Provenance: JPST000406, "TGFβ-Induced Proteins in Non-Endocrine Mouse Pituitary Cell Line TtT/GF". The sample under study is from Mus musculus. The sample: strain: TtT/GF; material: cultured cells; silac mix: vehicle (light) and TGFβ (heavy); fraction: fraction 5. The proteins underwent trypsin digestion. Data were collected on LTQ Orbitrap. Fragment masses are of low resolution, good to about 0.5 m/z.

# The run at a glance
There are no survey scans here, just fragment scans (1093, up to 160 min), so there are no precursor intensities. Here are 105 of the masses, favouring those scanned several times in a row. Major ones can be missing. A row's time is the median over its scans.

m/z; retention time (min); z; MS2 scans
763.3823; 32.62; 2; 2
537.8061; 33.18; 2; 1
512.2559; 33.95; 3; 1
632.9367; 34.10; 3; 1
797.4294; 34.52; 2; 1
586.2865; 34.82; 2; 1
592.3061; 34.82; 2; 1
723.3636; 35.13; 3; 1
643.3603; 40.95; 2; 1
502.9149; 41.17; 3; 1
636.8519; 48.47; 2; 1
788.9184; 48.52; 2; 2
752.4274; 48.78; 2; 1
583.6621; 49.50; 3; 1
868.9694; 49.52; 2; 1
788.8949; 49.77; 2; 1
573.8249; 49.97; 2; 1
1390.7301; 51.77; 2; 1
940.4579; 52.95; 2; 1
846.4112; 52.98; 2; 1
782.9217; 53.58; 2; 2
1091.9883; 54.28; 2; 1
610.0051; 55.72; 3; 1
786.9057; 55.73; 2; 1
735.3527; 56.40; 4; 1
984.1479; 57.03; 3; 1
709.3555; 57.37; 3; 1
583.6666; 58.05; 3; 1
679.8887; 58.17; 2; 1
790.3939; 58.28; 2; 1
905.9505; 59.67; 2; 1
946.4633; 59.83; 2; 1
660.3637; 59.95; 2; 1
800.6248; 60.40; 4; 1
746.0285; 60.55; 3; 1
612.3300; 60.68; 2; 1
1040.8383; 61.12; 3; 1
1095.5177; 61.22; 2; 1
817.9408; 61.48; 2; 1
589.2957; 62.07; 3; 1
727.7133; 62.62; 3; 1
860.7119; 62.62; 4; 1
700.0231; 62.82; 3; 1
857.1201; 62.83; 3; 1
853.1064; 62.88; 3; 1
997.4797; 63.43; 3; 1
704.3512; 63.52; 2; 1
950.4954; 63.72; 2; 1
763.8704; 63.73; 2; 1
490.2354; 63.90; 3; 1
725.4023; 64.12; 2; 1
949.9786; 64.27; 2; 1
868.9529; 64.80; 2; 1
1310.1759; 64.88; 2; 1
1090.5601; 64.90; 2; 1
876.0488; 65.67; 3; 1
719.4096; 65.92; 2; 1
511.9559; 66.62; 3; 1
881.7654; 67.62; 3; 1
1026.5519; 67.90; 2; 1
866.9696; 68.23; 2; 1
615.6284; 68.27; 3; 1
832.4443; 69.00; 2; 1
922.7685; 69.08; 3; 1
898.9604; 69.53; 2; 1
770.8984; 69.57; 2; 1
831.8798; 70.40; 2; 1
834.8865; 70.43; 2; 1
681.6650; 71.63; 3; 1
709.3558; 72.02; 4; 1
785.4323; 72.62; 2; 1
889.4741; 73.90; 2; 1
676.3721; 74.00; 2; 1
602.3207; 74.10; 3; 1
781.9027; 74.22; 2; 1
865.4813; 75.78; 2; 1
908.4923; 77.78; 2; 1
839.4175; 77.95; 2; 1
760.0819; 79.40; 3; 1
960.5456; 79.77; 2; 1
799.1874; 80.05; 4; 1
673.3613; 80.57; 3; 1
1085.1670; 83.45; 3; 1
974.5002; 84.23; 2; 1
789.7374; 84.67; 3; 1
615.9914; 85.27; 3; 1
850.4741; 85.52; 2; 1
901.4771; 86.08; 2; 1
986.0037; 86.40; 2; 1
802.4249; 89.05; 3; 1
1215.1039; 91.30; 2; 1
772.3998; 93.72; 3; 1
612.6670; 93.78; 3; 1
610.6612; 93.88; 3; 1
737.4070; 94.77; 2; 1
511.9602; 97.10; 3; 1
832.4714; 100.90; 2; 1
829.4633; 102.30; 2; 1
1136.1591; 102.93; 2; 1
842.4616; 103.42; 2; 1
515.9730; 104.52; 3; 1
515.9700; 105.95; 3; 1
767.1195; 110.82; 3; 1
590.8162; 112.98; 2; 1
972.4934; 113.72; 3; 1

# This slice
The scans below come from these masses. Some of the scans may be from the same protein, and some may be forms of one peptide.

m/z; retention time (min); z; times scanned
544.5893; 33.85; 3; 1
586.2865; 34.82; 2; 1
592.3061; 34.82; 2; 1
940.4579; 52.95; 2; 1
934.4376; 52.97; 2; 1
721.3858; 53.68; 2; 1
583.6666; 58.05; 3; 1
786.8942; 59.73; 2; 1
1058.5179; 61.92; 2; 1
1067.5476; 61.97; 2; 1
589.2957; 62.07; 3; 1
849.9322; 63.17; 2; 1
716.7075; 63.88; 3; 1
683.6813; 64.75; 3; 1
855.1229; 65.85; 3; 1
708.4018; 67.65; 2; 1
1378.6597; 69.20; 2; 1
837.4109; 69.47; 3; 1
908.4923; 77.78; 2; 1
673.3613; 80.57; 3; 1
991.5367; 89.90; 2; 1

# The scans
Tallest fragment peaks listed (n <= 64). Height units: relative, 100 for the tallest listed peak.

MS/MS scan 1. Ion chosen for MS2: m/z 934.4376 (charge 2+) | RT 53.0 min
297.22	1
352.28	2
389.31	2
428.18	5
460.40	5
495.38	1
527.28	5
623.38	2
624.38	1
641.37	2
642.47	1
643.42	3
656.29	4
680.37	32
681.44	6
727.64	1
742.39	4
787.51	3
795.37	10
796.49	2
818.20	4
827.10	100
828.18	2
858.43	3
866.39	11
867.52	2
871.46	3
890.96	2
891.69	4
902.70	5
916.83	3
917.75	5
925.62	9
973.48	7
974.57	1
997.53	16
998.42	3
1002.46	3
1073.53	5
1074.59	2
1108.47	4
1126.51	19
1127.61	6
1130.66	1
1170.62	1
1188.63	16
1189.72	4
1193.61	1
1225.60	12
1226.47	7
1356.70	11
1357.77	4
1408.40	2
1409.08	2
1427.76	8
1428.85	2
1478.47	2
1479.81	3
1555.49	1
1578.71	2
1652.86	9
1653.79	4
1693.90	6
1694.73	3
Peak annotations: b4-H2O = 352.28 | y3 = 389.31 | y4 = 460.40 | y5 = 623.38 | b7 = 643.42 | y6 = 680.37 | y6 13C = 681.44 | b8 = 742.39 | y7 = 795.37 | y7 13C = 796.49 | y16++ = 827.10 | y8 = 866.39 | y8 13C = 867.52 | b9 = 871.46 | precursor-H2O++ = 925.62 | y9 = 997.53 | y9 13C = 998.42 | b10 = 1002.46 | b11 = 1073.53 | b11 13C = 1074.59 | y10-H2O = 1108.47 | y10 = 1126.51 | y10 13C = 1127.61 | b12-H2O = 1170.62 | b12 = 1188.63 | b12 13C = 1189.72 | y11 = 1225.60 | y11 13C = 1226.47 | y12 = 1356.70 | y12 13C = 1357.77 | y13 = 1427.76 | y13 13C = 1428.85 | b15 = 1479.81 | y16 = 1652.86 | y16 13C = 1653.79 | b17 = 1693.90 | b17 13C = 1694.73
Possible peptides:
1) SKPGAAMVEMADGYAVDR (confidence 99%)

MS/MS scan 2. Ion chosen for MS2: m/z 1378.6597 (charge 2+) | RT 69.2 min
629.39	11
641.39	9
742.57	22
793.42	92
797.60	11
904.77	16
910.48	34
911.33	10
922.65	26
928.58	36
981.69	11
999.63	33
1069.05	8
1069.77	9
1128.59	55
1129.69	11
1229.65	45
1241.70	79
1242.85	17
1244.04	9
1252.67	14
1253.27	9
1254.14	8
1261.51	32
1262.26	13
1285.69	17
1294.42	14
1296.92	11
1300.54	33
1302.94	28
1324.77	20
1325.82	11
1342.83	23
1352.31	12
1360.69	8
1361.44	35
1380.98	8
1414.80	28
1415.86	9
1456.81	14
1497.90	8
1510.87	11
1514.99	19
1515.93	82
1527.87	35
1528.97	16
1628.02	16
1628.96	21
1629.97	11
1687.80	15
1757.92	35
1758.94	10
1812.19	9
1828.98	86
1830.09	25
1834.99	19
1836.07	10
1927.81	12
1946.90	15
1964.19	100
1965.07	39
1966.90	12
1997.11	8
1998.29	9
Peak annotations: b5 = 629.39 | b6 = 742.57 | y7 = 793.42 | b8-H2O = 910.48 | b8-H2O 13C = 911.33 | y8 = 922.65 | b8 = 928.58 | b9-H2O = 981.69 | b9 = 999.63 | y9 = 1069.77 | b10 = 1128.59 | b10 13C = 1129.69 | y10 = 1229.65 | b11 = 1241.70 | b11 13C = 1242.85 | y11 = 1300.54 | b23++ = 1302.94 | b12-H2O = 1324.77 | b12-H2O 13C = 1325.82 | b12 = 1342.83 | y12 = 1414.80 | y12 13C = 1415.86 | b13 = 1456.81 | y13-H2O = 1497.90 | b14-NH3 = 1510.87 | y13 = 1515.93 | b14 = 1527.87 | b14 13C = 1528.97 | y14 = 1628.96 | y14 13C = 1629.97 | b15 = 1687.80 | y15 = 1757.92 | y15 13C = 1758.94 | y16 = 1828.98 | y16 13C = 1830.09 | b16 = 1834.99 | b16 13C = 1836.07 | b17-NH3 = 1946.90 | b17 = 1964.19 | b17 13C = 1965.07 | y18-H2O = 1997.11 | y18-H2O 13C = 1998.29
Possible peptides:
1) AYHEQLSVAEITNAC[Carbamidomethyl]FEPANQMVK[Label:13C(6)] (confidence 99%)

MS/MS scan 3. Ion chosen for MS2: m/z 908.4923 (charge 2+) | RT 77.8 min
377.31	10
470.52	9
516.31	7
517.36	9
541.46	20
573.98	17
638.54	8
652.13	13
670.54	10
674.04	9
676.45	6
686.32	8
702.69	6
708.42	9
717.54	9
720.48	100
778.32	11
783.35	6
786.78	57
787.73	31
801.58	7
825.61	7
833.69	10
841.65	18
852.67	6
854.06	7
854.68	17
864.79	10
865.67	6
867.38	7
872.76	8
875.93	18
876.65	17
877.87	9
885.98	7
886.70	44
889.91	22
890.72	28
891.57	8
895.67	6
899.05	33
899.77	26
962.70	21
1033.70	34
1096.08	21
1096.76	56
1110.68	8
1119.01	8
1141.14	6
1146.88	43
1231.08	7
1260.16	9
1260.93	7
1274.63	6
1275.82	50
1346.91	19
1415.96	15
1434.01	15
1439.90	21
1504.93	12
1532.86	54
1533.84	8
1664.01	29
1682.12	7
Peak annotations: b3 = 377.31 | y4 = 470.52 | y5 = 541.46 | b10++ = 573.98 | b11++ = 638.54 | y6 = 670.54 | b12++ = 674.04 | b6-H2O = 702.69 | b13++ = 717.54 | b6 or y13++ = 720.48 | y14++ = 801.58 | b7 = 833.69 | y8 = 854.68 | precursor-H2O++ = 899.05 | b8 = 962.70 | b9 = 1033.70 | y10 = 1096.76 | b10 = 1146.88 | b11 = 1275.82 | b12 = 1346.91 | b13-H2O = 1415.96 | b13 = 1434.01 | y13 = 1439.90 | a14 = 1504.93 | b14 = 1532.86 | b14 13C = 1533.84 | b15 = 1664.01
Possible peptides:
1) TIR[Label:13C(6)]PMDIEAIEASVMK[Label:13C(6)] (confidence 99%)

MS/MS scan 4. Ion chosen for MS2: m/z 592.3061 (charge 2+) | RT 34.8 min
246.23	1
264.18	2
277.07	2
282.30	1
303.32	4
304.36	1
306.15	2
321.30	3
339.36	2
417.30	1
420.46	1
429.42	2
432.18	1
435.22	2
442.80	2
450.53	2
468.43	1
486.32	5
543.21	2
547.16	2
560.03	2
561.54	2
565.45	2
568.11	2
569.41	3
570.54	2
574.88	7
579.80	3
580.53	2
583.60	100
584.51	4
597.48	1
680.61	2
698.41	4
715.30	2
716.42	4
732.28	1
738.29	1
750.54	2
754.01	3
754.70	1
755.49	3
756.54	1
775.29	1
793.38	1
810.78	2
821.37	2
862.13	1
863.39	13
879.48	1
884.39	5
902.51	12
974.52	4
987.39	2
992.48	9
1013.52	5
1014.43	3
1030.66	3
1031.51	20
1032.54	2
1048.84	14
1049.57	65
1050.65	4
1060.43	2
Peak annotations: b3-H2O = 303.32 | b3 = 321.30 | y3 = 429.42 | y4 = 486.32 | precursor-H2O++ = 583.60 | y6 = 716.42 | b7 = 755.49 | b7 13C = 756.54 | y7 = 863.39 | b8-H2O = 884.39 | b8 = 902.51 | y8-H2O = 974.52 | y8 = 992.48 | b9-H2O = 1013.52 | b9 = 1031.51 | y9 = 1049.57 | y9 13C = 1050.65
Possible peptides:
1) K[Label:13C(6)]GEFETGFEK[Label:13C(6)] (confidence 99%)

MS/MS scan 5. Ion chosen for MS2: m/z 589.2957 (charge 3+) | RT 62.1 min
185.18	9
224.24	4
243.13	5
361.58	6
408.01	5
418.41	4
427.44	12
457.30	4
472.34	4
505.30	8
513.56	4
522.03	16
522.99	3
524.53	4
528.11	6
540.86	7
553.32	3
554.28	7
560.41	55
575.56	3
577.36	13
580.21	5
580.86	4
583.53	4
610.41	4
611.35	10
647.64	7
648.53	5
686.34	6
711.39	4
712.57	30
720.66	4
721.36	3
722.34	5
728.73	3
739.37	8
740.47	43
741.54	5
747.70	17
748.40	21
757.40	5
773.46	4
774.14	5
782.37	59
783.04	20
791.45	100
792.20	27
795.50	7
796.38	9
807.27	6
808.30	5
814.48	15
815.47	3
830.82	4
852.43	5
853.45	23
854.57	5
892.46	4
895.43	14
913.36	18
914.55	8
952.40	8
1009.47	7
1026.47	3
Peak annotations: b2 = 185.18 | y2 = 224.24 | y7++ = 427.44 | b10++ = 457.30 | b5 = 472.34 | y9++ = 505.30 | y10++ = 540.86 | y16+++ = 560.41 | y5 = 611.35 | b7 = 686.34 | y13++ = 712.57 | y6-H2O = 722.34 | y6 = 740.47 | y6 13C = 741.54 | y14++ = 747.70 | b8 = 757.40 | y15-H2O++ = 782.37 | y15++ = 791.45 | b9-H2O = 796.38 | b9 = 814.48 | b9 13C = 815.47 | y7 = 853.45 | y7 13C = 854.57 | b10-H2O = 895.43 | b10 = 913.36 | b10 13C = 914.55 | y8 = 952.40 | y9 = 1009.47 | b11 = 1026.47
Possible peptides:
1) SPSAEDVAGVLESYHAK[Label:13C(6)] (confidence 99%)

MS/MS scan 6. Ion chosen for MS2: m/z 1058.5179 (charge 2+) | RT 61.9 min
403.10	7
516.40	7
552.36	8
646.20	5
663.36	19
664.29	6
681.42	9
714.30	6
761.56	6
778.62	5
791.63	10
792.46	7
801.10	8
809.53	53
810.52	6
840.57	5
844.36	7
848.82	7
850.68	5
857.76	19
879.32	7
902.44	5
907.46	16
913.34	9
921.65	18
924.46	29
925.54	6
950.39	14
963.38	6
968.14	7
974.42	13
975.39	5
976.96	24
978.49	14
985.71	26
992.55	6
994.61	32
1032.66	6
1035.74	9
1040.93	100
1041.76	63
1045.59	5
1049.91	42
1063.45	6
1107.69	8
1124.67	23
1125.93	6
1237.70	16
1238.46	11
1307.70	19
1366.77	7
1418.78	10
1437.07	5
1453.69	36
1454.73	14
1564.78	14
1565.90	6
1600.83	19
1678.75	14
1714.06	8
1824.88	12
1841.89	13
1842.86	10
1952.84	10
Peak annotations: b3 = 403.10 | b4 = 516.40 | y4 = 552.36 | b5 = 663.36 | y5 = 681.42 | y13++ = 801.10 | y6 = 809.53 | y6 13C = 810.52 | y14++ = 857.76 | b7 = 879.32 | y7-NH3 = 907.46 | b15++ = 921.65 | y7 = 924.46 | y7 13C = 925.54 | b8-H2O = 974.42 | b8-H2O 13C = 975.39 | y16++ = 978.49 | b16++ = 985.71 | b8 = 992.55 | b9-H2O = 1045.59 | precursor-H2O++ = 1049.91 | b9 = 1063.45 | y9-NH3 = 1107.69 | y9 = 1124.67 | y10 = 1237.70 | b11 = 1307.70 | y11 = 1366.77 | b12-NH3 = 1418.78 | y12 = 1453.69 | y12 13C = 1454.73 | b13 = 1564.78 | b13 13C = 1565.90 | y13 = 1600.83 | b14 = 1678.75 | y14 = 1714.06 | b15-NH3 = 1824.88 | b15 = 1841.89 | b15 13C = 1842.86
Possible peptides:
1) C[Carbamidomethyl]LELFSELAEDKENYKK (confidence 99%)

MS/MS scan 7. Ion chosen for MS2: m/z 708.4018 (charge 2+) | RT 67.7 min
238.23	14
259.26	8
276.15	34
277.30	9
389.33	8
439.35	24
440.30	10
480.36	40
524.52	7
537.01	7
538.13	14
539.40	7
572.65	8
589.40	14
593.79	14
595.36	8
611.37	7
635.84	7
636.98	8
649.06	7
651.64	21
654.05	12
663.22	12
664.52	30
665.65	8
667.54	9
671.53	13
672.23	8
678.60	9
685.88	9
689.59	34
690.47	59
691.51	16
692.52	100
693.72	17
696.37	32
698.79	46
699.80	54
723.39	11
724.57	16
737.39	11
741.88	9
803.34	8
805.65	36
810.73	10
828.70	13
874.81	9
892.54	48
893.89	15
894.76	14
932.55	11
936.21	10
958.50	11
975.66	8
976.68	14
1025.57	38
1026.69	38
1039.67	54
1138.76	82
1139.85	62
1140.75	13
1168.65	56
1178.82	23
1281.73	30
Peak annotations: y2 = 238.23 | y4 = 480.36 | b4 = 524.52 | y5 = 595.36 | b5 = 611.37 | y6 = 692.52 | y6 13C = 693.72 | precursor-H2O++ = 699.80 | b6 = 724.57 | b7-H2O = 803.34 | y7 = 805.65 | y8 = 892.54 | y9 = 1039.67 | y10 = 1168.65 | b10 = 1178.82 | y11 = 1281.73
Possible peptides:
1) K[Label:13C(6)]IEFSLPDLEGR[Label:13C(6)] (confidence 99%)

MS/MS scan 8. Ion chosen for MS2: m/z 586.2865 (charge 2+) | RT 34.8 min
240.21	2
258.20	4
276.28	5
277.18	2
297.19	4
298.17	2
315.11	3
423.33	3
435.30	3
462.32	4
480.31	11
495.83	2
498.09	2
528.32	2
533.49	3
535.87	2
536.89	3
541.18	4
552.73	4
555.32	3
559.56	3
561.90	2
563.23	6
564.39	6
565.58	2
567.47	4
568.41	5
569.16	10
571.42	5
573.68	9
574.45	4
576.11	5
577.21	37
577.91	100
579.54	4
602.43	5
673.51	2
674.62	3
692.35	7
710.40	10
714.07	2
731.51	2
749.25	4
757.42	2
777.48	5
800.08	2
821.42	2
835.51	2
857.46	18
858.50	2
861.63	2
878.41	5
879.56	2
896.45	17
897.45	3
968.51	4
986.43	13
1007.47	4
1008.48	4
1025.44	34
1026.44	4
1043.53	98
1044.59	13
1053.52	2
Peak annotations: y2-H2O = 258.20 | y2 = 276.28 | b3-H2O = 297.19 | y3 = 423.33 | y4 = 480.31 | y5-NH3 = 564.39 | y5-NH3 13C = 565.58 | precursor-H2O++ = 577.21 | y6 = 710.40 | y7 = 857.46 | y7 13C = 858.50 | b8-H2O = 878.41 | b8 = 896.45 | b8 13C = 897.45 | y8-H2O = 968.51 | y8 = 986.43 | b9-H2O = 1007.47 | b9 = 1025.44 | y9 = 1043.53 | y9 13C = 1044.59
Possible peptides:
1) KGEFETGFEK (confidence 99%)

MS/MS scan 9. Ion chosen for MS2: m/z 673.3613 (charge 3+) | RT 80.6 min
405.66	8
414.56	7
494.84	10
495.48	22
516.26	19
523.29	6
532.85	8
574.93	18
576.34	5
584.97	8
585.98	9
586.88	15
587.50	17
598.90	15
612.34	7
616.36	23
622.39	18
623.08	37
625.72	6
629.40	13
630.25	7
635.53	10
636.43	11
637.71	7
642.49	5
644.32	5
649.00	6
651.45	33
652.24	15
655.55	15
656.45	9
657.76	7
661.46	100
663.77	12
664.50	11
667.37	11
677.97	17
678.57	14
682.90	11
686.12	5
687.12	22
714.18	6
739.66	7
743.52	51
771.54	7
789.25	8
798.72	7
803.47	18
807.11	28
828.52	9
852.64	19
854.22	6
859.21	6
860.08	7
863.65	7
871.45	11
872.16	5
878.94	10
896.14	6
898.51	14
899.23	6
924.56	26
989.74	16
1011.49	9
Peak annotations: y9++ = 495.48 | b4-NH3 = 516.26 | y5 = 523.29 | b10-H2O++ = 574.93 | y11++ = 587.50 | y12++ = 623.08 | y6 = 636.43 | y13++ = 687.12 | y14++ = 743.52 | y8 = 852.64 | y16++ = 872.16 | b8-H2O = 898.51
Possible peptides:
1) QFEQLQAAIHTDLGALEK[Label:13C(6)] (confidence 99%)

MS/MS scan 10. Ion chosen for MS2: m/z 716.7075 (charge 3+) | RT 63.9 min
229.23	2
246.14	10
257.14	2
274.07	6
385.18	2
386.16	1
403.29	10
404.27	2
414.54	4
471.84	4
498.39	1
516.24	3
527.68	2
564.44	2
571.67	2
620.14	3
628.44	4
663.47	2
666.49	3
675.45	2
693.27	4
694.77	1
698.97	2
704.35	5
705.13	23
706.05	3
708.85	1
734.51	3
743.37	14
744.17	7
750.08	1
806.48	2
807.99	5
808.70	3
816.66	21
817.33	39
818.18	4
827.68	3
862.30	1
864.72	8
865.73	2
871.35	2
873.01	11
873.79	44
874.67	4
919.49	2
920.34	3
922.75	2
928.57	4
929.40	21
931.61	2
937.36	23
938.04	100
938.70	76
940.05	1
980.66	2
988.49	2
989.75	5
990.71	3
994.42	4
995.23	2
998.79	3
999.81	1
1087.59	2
Peak annotations: a2 = 246.14 | b2 = 274.07 | b3-H2O = 385.18 | b3 = 403.29 | b3 13C = 404.27 | y7++ = 471.84 | b4 = 516.24 | y10++ = 628.44 | y5 = 693.27 | y12++ = 743.37 | y13++ = 817.33 | y14++ = 873.79 | y15-NH3++ or y15-H2O++ = 929.40 | b15++ = 931.61 | y15++ = 938.04 | y16++ = 994.42
Possible peptides:
1) C[Carbamidomethyl]LELFTELAEDK[Label:13C(6)]ENYK[Label:13C(6)]K[Label:13C(6)] (confidence 99%)

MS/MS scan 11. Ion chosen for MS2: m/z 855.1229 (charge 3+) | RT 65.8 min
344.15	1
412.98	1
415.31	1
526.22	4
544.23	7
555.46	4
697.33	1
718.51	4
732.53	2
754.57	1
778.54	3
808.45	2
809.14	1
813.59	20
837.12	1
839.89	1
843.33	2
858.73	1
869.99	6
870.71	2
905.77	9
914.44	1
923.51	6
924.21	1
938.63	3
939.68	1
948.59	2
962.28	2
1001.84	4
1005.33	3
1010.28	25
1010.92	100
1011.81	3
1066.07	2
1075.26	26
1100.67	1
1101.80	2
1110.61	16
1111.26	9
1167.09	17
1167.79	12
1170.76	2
Peak annotations: b4 = 415.31 | b5 = 544.23 | y5 = 555.46 | y6 = 718.51 | y13++ = 732.53 | y21+++ = 778.54 | y14++ = 813.59 | y15++ = 869.99 | y16++ = 905.77 | b17++ = 923.51 | b9 = 938.63 | b9 13C = 939.68 | y8 = 948.59 | y17++ = 962.28 | y18-H2O++ = 1001.84 | b18++ = 1005.33 | y18++ = 1010.92 | y19++ = 1075.26 | y20-H2O++ = 1101.80 | y20++ = 1110.61 | y21++ = 1167.09
Possible peptides:
1) TELAEPIAIR[Label:13C(6)]PTSETVMYPAYAK[Label:13C(6)] (confidence 99%)

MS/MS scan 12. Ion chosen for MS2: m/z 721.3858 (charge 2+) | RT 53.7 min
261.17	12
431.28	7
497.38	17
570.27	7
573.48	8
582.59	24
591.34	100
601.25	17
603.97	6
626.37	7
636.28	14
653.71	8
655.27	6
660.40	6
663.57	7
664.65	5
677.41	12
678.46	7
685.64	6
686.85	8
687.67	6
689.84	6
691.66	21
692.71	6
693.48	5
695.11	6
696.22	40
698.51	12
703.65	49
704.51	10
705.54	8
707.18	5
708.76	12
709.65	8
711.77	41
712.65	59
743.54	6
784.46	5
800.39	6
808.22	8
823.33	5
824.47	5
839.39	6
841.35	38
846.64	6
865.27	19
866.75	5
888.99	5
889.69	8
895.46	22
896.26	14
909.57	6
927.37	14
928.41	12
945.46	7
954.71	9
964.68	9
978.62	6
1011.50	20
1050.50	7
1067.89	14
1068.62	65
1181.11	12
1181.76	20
Peak annotations: b2 = 261.17 | b4 = 431.28 | y4 = 497.38 | a6 = 573.48 | y11++ = 591.34 | b6 = 601.25 | y5 = 626.37 | b7-NH3 = 698.51 | precursor-H2O++ = 712.65 | y7-H2O = 823.33 | y7 = 841.35 | b9-H2O = 927.37 | b9 = 945.46 | y8 = 954.71 | y9 = 1011.50 | y10-H2O = 1050.50 | y10 = 1068.62 | y11 = 1181.76
Possible peptides:
1) LFIGGLNTETNEK[Label:13C(6)] (confidence 99%)

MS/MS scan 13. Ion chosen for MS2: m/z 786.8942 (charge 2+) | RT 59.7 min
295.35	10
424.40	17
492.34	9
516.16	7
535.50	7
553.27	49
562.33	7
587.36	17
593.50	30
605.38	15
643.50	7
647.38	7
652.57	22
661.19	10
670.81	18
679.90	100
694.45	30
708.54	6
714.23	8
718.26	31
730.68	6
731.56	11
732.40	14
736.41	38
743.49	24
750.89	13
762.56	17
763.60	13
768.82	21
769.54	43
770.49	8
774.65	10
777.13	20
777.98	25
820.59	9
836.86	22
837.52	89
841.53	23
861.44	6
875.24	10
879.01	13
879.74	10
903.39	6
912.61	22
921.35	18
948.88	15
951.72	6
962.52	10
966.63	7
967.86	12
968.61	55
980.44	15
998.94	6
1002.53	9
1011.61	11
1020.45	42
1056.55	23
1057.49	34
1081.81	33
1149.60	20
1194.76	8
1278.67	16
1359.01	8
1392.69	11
Peak annotations: y2 = 295.35 | y3 = 424.40 | b5 = 492.34 | y4 = 553.27 | b6-H2O = 587.36 | b6 = 605.38 | y5 = 652.57 | a7 = 708.54 | b7-H2O = 718.26 | b7 = 736.41 | precursor-H2O++ = 777.98 | y7 = 837.52 | b9-H2O = 903.39 | b9 = 921.35 | y8 = 968.61 | b10-H2O = 1002.53 | b10 = 1020.45 | y9 = 1081.81 | b11 = 1149.60 | y10 = 1194.76 | b12 = 1278.67 | b13 = 1392.69
Possible peptides:
1) GASYLLMGQVEENR[Label:13C(6)] (confidence 99%)

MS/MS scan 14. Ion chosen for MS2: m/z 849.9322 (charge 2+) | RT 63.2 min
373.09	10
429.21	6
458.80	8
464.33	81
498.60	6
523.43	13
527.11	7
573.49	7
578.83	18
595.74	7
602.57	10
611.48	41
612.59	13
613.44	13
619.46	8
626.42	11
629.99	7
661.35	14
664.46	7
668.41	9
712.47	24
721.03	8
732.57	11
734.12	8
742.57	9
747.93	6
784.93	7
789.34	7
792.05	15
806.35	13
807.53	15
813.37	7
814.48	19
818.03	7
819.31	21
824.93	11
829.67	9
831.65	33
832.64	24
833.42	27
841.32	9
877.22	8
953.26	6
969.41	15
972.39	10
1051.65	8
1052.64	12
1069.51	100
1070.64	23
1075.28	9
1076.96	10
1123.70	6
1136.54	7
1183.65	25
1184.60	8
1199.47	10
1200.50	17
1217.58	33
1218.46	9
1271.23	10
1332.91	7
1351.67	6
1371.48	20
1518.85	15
Peak annotations: b4 = 429.21 | y4 = 464.33 | b5-H2O = 498.60 | a6 = 602.57 | y5 = 611.48 | y5 13C = 612.59 | b6-NH3 = 613.44 | y6 = 712.47 | y13-H2O++ = 734.12 | precursor-H2O++ = 841.32 | b9-H2O = 969.41 | y8 = 972.39 | y9-H2O = 1051.65 | y9-NH3 = 1052.64 | y9 = 1069.51 | y10 = 1183.65 | y10 13C = 1184.60 | b11-H2O = 1217.58 | b11-H2O 13C = 1218.46 | b12 = 1332.91 | b14 = 1518.85
Possible peptides:
1) LTITSNPEMTFPGER[Label:13C(6)] (confidence 99%)

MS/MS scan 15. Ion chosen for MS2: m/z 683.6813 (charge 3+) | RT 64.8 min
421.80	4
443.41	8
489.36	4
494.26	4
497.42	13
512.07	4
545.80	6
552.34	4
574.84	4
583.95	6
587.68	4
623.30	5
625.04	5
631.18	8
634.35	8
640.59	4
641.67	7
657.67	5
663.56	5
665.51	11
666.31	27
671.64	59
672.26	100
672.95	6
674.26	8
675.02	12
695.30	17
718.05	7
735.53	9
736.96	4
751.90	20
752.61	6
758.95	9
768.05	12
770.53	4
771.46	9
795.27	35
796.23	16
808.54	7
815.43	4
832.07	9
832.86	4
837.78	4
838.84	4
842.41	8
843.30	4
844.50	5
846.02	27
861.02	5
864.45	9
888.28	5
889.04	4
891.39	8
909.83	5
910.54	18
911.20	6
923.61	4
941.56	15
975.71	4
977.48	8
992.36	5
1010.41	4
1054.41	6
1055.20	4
Peak annotations: y4 = 497.42 | y5 = 634.35 | y12++ = 695.30 | y6 = 735.53 | y13++ = 751.90 | b14-H2O++ = 768.05 | b7-H2O = 771.46 | y14++ = 795.27 | y15++ = 846.02 | y7 = 864.45 | y16++ = 910.54 | b9-H2O = 941.56 | y8 = 977.48
Possible peptides:
1) QTETSLEAVLLETHPC[Carbamidomethyl]SK[Label:13C(6)] (confidence 99%)

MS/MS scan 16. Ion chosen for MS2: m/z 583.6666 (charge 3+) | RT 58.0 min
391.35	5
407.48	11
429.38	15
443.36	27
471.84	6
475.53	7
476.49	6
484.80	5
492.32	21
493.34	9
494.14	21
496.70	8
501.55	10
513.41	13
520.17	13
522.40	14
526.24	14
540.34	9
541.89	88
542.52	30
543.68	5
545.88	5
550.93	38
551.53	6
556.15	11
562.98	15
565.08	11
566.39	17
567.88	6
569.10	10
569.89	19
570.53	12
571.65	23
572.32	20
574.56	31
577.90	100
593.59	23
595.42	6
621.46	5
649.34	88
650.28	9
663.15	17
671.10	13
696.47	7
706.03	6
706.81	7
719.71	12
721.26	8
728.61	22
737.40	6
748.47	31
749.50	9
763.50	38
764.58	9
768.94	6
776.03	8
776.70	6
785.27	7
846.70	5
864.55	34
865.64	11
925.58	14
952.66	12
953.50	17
Peak annotations: b3 = 391.35 | b7++ = 443.36 | b8-H2O++ = 484.80 | y9++ = 501.55 | b9-H2O++ = 513.41 | b9++ = 522.40 | y10-H2O++ = 541.89 | y10++ = 550.93 | b10-H2O++ = 569.89 | precursor-H2O+++ = 577.90 | b5 = 649.34 | b5 13C = 650.28 | b13++ or y13-H2O++ = 728.61 | y13++ = 737.40 | b6 = 748.47 | b6 13C = 749.50 | y7 = 763.50 | y7 13C = 764.58 | y8 = 864.55 | y8 13C = 865.64
Possible peptides:
1) LR[Label:13C(6)]DEEVHTGLGELLR[Label:13C(6)] (confidence 90%)

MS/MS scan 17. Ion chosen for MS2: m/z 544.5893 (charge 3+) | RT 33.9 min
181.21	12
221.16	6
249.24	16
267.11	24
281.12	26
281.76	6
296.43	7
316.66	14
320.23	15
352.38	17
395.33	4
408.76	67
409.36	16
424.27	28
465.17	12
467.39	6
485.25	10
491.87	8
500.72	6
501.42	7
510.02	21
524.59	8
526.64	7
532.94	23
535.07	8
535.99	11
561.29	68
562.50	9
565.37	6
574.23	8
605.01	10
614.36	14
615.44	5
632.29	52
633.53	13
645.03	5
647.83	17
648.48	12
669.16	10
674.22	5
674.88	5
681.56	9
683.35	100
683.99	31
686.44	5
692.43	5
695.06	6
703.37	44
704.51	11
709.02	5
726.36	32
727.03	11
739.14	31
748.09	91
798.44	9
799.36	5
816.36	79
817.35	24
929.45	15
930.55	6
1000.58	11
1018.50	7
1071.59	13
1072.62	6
Peak annotations: y1 = 181.21 | b2 = 267.11 | y4++ = 281.12 | y5++ = 316.66 | b3-H2O = 320.23 | y6++ = 352.38 | y7++ or b7++ = 408.76 | y3 = 424.27 | b8++ = 465.17 | b4 = 485.25 | b9-H2O++ = 491.87 | y9++ = 510.02 | y4 = 561.29 | y10-H2O++ = 565.37 | y10++ = 574.23 | b11++ = 605.01 | b5 or y5-H2O = 614.36 | y5 = 632.29 | y11++ = 647.83 | b12++ = 669.16 | y12++ or b6-H2O = 683.35 | y6-NH3 = 686.44 | y6 = 703.37 | y6 13C = 704.51 | b13++ = 726.36 | y13++ = 748.09 | b7 = 816.36 | b7 13C = 817.35 | b8 = 929.45 | b8 13C = 930.55 | b9 or y9-H2O = 1000.58 | y9 = 1018.50 | b10 = 1071.59 | b10 13C = 1072.62
Possible peptides:
1) HEAFESDLAAHQDR[Label:13C(6)] (confidence 99%)

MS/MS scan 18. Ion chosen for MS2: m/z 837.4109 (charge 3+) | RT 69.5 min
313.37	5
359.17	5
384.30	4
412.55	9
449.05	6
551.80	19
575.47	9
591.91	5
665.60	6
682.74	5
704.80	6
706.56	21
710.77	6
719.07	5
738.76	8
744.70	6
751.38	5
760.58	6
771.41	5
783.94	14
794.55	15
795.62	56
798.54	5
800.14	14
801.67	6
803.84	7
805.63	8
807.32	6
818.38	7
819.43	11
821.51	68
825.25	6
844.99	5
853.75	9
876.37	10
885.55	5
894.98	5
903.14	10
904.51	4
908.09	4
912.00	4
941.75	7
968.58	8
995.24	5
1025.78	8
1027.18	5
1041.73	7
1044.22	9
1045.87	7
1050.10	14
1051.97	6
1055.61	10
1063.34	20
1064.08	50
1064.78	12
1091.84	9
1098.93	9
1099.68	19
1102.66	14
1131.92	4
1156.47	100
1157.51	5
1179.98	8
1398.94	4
Peak annotations: b4 = 384.30 | y3 = 412.55 | y9++ = 551.80 | y4 = 575.47 | y5 = 706.56 | y12++ = 710.77 | y6 = 805.63 | b16++ = 853.75 | y7 or y15-H2O++ = 876.37 | y15++ = 885.55 | b17++ = 903.14 | b18++ = 968.58 | b19++ = 1050.10 | y18++ = 1064.08 | b10 = 1091.84 | y19++ or b20++ = 1099.68 | y9 = 1102.66 | y20++ = 1156.47 | b21++ = 1179.98
Possible peptides:
1) VVNAPIFHVNSDDPEAVMYVC[Carbamidomethyl]K[Label:13C(6)] (confidence 99%)

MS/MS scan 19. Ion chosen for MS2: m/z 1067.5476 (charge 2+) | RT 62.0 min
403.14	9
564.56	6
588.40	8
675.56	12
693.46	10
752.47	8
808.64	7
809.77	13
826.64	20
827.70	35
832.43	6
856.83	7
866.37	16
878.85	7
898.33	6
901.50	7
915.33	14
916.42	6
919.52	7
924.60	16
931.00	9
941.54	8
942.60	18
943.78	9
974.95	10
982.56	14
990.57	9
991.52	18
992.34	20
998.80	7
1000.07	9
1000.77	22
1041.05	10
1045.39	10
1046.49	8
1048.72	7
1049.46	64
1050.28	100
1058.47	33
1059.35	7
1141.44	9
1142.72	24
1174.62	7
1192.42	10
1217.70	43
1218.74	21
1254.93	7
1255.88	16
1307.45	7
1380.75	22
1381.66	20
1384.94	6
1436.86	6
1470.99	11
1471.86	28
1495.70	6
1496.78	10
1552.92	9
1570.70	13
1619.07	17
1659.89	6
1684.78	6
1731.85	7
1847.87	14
Relative to scan 6, this peptide measures about 18.06 Da heavier. Recurring here: that scan's b3 and b11. Shifted by that mass: scan 6's y6 to 827.70, y7 to 942.60, y9 to 1142.72, y10 to 1255.88, y11 to 1384.94.
Peak annotations: b3 = 403.14 | y4 = 564.56 | y5-H2O = 675.56 | y5 = 693.46 | y6 = 827.70 | y7-H2O or b15++ = 924.60 | y15++ = 931.00 | y7 = 942.60 | y7 13C = 943.78 | b16++ = 991.52 | precursor-H2O++ = 1058.47 | y9 = 1142.72 | b10-H2O = 1174.62 | b10 = 1192.42 | y10 = 1255.88 | b11 = 1307.45 | y11 = 1384.94 | y12 = 1471.86 | b13-H2O = 1552.92 | b13 = 1570.70 | y13 = 1619.07 | b14 = 1684.78 | y14 = 1731.85 | b15 = 1847.87
Possible peptides:
1) C[Carbamidomethyl]LELFSELAEDK[Label:13C(6)]ENYK[Label:13C(6)]K[Label:13C(6)] (confidence 99%)

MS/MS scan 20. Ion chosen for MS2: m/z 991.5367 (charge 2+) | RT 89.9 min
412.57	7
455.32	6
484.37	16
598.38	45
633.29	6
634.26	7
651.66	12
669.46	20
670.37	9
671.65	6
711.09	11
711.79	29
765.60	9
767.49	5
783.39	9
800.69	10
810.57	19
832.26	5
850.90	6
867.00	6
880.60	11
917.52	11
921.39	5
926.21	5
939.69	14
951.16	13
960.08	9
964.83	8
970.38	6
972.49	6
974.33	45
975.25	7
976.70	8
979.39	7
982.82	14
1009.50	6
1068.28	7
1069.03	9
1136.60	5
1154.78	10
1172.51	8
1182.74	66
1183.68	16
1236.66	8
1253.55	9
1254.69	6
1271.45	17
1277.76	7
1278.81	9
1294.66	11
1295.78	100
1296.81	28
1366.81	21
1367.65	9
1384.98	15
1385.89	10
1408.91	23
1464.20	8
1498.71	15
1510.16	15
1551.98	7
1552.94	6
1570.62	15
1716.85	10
Peak annotations: b5-H2O = 455.32 | y4 = 484.37 | y5 = 598.38 | b7-H2O = 669.46 | b8-NH3 = 783.39 | b8 = 800.69 | y7 = 810.57 | y8 = 939.69 | precursor-H2O++ = 982.82 | b11-H2O = 1154.78 | b11 = 1172.51 | y10 = 1182.74 | y10 13C = 1183.68 | y11-H2O = 1277.76 | y11-NH3 = 1278.81 | y11 = 1295.78 | y11 13C = 1296.81 | b13-H2O = 1366.81 | b13-H2O 13C = 1367.65 | b13 = 1384.98 | b13 13C = 1385.89 | y12 = 1408.91 | b14 = 1498.71 | b15-H2O = 1551.98 | b16 = 1716.85
Possible peptides:
1) SLSNATIINEEVLNAM[Oxidation]LK[Label:13C(6)] (confidence 99%)

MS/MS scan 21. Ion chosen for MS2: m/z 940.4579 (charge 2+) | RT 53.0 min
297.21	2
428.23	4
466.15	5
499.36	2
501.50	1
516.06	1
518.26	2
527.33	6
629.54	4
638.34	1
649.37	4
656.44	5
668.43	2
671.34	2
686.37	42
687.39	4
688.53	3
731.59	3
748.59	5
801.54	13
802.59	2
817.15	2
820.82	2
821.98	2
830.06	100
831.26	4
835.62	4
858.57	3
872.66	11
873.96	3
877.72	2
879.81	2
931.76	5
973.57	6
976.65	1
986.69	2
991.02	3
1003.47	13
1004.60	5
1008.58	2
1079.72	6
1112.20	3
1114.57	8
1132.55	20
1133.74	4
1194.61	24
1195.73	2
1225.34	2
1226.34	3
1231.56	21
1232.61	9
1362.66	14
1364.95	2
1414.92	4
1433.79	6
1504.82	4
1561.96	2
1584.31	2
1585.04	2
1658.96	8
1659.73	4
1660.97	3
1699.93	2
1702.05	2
Peak annotations: y4 = 466.15 | y5 = 629.54 | b7 = 649.37 | y6 = 686.37 | y6 13C = 687.39 | b8-NH3 = 731.59 | b8 = 748.59 | y7 = 801.54 | y7 13C = 802.59 | y16++ = 830.06 | y8 = 872.66 | y9 = 1003.47 | y9 13C = 1004.60 | b10 = 1008.58 | b11 = 1079.72 | y10-H2O = 1114.57 | y10 = 1132.55 | y10 13C = 1133.74 | b12 = 1194.61 | b12 13C = 1195.73 | y11 = 1231.56 | y11 13C = 1232.61 | y12 = 1362.66 | b14 = 1414.92 | y13 = 1433.79 | y14 = 1504.82 | y16 = 1658.96 | b17 = 1699.93
Possible peptides:
1) SK[Label:13C(6)]PGAAMVEMADGYAVDR[Label:13C(6)] (confidence 99%)

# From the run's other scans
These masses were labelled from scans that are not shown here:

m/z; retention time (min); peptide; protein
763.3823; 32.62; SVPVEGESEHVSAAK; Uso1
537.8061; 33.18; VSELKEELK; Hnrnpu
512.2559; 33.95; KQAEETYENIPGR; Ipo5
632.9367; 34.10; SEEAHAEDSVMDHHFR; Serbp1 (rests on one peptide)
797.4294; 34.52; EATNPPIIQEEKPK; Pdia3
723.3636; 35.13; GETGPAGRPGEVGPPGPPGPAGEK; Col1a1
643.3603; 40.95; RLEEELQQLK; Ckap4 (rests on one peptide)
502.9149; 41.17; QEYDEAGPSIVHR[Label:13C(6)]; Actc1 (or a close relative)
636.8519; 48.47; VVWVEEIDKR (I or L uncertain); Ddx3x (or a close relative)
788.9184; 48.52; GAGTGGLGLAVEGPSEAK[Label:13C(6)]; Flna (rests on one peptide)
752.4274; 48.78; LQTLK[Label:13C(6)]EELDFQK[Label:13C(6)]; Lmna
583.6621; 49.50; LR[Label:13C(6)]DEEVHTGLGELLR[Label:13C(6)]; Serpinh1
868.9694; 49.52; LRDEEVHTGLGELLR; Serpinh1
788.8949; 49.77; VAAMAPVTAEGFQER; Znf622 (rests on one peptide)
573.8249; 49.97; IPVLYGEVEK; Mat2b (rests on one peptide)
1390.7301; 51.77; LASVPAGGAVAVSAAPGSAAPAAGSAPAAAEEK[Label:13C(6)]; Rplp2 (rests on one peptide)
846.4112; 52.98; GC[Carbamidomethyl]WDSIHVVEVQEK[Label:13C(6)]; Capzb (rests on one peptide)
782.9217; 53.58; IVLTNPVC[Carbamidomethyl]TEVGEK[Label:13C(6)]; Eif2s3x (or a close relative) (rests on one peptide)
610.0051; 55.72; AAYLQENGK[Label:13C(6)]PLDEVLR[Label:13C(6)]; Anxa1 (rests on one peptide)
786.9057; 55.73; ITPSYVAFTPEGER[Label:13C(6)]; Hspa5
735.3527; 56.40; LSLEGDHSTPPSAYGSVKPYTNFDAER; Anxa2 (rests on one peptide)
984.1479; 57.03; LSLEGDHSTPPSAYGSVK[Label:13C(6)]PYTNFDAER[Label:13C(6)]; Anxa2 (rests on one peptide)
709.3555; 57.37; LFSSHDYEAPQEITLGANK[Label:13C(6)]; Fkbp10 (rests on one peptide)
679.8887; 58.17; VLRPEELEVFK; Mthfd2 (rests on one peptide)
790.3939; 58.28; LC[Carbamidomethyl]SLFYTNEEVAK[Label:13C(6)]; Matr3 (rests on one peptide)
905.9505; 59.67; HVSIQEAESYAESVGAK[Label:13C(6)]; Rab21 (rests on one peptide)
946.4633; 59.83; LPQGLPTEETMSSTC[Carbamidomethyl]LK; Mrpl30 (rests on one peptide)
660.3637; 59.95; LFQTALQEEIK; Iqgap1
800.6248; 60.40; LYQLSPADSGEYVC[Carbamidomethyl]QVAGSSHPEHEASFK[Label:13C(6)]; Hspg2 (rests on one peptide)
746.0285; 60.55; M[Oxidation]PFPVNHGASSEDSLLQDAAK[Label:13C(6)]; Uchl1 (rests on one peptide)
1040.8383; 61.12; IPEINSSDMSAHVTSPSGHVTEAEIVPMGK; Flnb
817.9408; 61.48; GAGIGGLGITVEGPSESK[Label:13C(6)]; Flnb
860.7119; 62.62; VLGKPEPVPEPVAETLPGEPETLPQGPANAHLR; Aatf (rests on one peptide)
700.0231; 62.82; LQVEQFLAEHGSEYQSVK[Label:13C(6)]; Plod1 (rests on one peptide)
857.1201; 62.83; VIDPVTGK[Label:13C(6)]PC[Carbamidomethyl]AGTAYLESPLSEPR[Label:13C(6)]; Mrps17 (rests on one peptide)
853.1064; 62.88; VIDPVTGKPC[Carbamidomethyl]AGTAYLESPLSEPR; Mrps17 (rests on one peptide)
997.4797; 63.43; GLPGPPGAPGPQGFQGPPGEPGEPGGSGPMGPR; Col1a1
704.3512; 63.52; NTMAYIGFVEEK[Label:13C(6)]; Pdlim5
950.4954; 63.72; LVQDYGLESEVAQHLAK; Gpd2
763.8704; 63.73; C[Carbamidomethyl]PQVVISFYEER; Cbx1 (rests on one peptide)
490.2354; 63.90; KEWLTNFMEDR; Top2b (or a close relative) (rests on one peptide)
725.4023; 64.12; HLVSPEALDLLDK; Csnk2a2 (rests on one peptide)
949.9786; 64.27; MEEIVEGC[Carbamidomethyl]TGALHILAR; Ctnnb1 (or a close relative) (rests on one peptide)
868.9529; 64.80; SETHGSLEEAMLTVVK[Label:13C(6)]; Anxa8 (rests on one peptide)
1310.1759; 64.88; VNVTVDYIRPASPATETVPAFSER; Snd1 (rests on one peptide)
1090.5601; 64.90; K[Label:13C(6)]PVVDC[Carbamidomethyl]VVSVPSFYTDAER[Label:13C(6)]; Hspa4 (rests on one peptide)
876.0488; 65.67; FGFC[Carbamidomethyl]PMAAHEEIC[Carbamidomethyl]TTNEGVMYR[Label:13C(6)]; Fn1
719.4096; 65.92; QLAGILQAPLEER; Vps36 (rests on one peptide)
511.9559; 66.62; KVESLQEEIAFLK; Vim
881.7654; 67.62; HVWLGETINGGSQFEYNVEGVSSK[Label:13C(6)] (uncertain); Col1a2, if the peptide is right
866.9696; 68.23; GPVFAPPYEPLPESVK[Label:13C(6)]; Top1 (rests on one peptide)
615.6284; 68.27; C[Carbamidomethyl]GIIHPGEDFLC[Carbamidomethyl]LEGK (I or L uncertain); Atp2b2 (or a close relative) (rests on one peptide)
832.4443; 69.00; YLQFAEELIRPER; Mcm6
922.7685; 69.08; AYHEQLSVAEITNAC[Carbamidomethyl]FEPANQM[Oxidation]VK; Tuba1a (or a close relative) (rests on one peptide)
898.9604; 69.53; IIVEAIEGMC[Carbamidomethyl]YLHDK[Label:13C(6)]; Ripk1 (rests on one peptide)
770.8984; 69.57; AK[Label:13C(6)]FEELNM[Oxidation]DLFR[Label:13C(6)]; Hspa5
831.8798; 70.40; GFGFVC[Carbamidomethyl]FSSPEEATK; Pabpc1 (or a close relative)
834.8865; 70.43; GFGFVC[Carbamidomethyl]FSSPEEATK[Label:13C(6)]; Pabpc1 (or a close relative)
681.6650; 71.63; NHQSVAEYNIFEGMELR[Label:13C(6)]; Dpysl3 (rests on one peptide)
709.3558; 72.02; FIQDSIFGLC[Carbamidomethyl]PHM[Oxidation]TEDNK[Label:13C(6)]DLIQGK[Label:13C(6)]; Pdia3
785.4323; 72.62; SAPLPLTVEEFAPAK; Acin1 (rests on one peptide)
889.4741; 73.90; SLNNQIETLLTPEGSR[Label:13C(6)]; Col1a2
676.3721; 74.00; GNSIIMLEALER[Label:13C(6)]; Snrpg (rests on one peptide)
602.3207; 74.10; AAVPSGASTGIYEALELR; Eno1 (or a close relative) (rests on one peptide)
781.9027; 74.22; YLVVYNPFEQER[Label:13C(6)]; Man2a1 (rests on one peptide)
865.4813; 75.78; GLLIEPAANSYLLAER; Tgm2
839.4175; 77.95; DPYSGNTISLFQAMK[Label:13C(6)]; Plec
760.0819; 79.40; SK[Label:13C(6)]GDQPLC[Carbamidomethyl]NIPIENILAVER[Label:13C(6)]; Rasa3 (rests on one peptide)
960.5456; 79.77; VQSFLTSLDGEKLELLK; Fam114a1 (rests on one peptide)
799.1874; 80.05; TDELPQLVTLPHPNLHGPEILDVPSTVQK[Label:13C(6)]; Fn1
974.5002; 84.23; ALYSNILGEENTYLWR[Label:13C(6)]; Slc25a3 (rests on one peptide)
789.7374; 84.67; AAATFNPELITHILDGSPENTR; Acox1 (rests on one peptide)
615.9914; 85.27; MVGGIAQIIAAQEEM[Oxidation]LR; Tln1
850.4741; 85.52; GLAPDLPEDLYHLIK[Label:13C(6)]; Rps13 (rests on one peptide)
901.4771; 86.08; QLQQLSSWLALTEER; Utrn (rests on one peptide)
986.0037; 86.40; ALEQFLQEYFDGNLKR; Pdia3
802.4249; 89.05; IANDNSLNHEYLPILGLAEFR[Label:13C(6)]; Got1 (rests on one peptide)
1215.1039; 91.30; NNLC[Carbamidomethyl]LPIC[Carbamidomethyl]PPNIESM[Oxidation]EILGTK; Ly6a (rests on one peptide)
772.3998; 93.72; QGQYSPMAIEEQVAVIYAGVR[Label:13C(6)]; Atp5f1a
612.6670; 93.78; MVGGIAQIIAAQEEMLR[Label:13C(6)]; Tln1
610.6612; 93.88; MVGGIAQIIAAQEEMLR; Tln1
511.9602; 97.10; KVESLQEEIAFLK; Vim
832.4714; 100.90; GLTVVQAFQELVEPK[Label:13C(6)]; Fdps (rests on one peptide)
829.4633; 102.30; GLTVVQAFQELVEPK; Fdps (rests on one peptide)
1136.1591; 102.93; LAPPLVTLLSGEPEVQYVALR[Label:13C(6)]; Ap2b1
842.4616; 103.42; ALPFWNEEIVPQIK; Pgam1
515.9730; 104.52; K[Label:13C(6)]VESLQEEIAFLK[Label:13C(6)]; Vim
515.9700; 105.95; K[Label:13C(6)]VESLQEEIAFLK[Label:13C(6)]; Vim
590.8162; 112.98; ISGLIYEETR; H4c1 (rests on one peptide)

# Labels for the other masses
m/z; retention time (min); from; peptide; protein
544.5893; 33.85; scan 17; HEAFESDLAAHQDR[Label:13C(6)]; Actn4 (or a close relative)
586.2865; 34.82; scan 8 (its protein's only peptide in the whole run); KGEFETGFEK; Gspt2 (or a close relative) (rests on one peptide)
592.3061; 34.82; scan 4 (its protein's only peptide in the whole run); K[Label:13C(6)]GEFETGFEK[Label:13C(6)]; Gspt2 (or a close relative) (rests on one peptide)
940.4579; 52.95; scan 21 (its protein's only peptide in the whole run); SK[Label:13C(6)]PGAAMVEMADGYAVDR[Label:13C(6)]; Hnrnpl (rests on one peptide)
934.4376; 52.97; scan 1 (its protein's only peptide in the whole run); SKPGAAMVEMADGYAVDR; Hnrnpl (rests on one peptide)
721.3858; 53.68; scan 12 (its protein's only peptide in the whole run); LFIGGLNTETNEK[Label:13C(6)]; Rbmx (or a close relative) (rests on one peptide)
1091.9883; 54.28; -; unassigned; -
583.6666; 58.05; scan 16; LR[Label:13C(6)]DEEVHTGLGELLR[Label:13C(6)]; Serpinh1
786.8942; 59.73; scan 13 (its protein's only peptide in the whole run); GASYLLMGQVEENR[Label:13C(6)]; Pcolce (rests on one peptide)
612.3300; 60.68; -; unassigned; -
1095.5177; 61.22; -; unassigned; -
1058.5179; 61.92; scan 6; C[Carbamidomethyl]LELFSELAEDKENYKK; Hsp90ab1
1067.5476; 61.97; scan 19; C[Carbamidomethyl]LELFSELAEDK[Label:13C(6)]ENYK[Label:13C(6)]K[Label:13C(6)]; Hsp90ab1
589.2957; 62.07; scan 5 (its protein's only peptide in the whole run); SPSAEDVAGVLESYHAK[Label:13C(6)]; Hibch (rests on one peptide)
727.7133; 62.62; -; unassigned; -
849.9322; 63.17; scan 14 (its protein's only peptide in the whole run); LTITSNPEMTFPGER[Label:13C(6)]; Unc45a (rests on one peptide)
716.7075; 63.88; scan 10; C[Carbamidomethyl]LELFTELAEDK[Label:13C(6)]ENYK[Label:13C(6)]K[Label:13C(6)]; Hsp90aa1
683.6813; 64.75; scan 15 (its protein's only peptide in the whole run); QTETSLEAVLLETHPC[Carbamidomethyl]SK[Label:13C(6)]; Psmg1 (rests on one peptide)
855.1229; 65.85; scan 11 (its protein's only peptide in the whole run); TELAEPIAIR[Label:13C(6)]PTSETVMYPAYAK[Label:13C(6)]; Eprs1 (rests on one peptide)
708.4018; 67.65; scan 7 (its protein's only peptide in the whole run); K[Label:13C(6)]IEFSLPDLEGR[Label:13C(6)]; Psmc2 (rests on one peptide)
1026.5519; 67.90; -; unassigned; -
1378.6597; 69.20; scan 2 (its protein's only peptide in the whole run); AYHEQLSVAEITNAC[Carbamidomethyl]FEPANQMVK[Label:13C(6)]; Tuba1a (or a close relative) (rests on one peptide)
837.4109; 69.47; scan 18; VVNAPIFHVNSDDPEAVMYVC[Carbamidomethyl]K[Label:13C(6)]; Ogdh
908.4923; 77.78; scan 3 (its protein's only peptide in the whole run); TIR[Label:13C(6)]PMDIEAIEASVMK[Label:13C(6)]; Pdhb (rests on one peptide)
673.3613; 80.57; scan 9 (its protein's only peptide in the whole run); QFEQLQAAIHTDLGALEK[Label:13C(6)]; MLV-related proviral Env polyprotein (P10404) (rests on one peptide)
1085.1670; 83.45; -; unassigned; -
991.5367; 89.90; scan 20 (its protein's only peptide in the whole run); SLSNATIINEEVLNAM[Oxidation]LK[Label:13C(6)]; Srp54 (rests on one peptide)
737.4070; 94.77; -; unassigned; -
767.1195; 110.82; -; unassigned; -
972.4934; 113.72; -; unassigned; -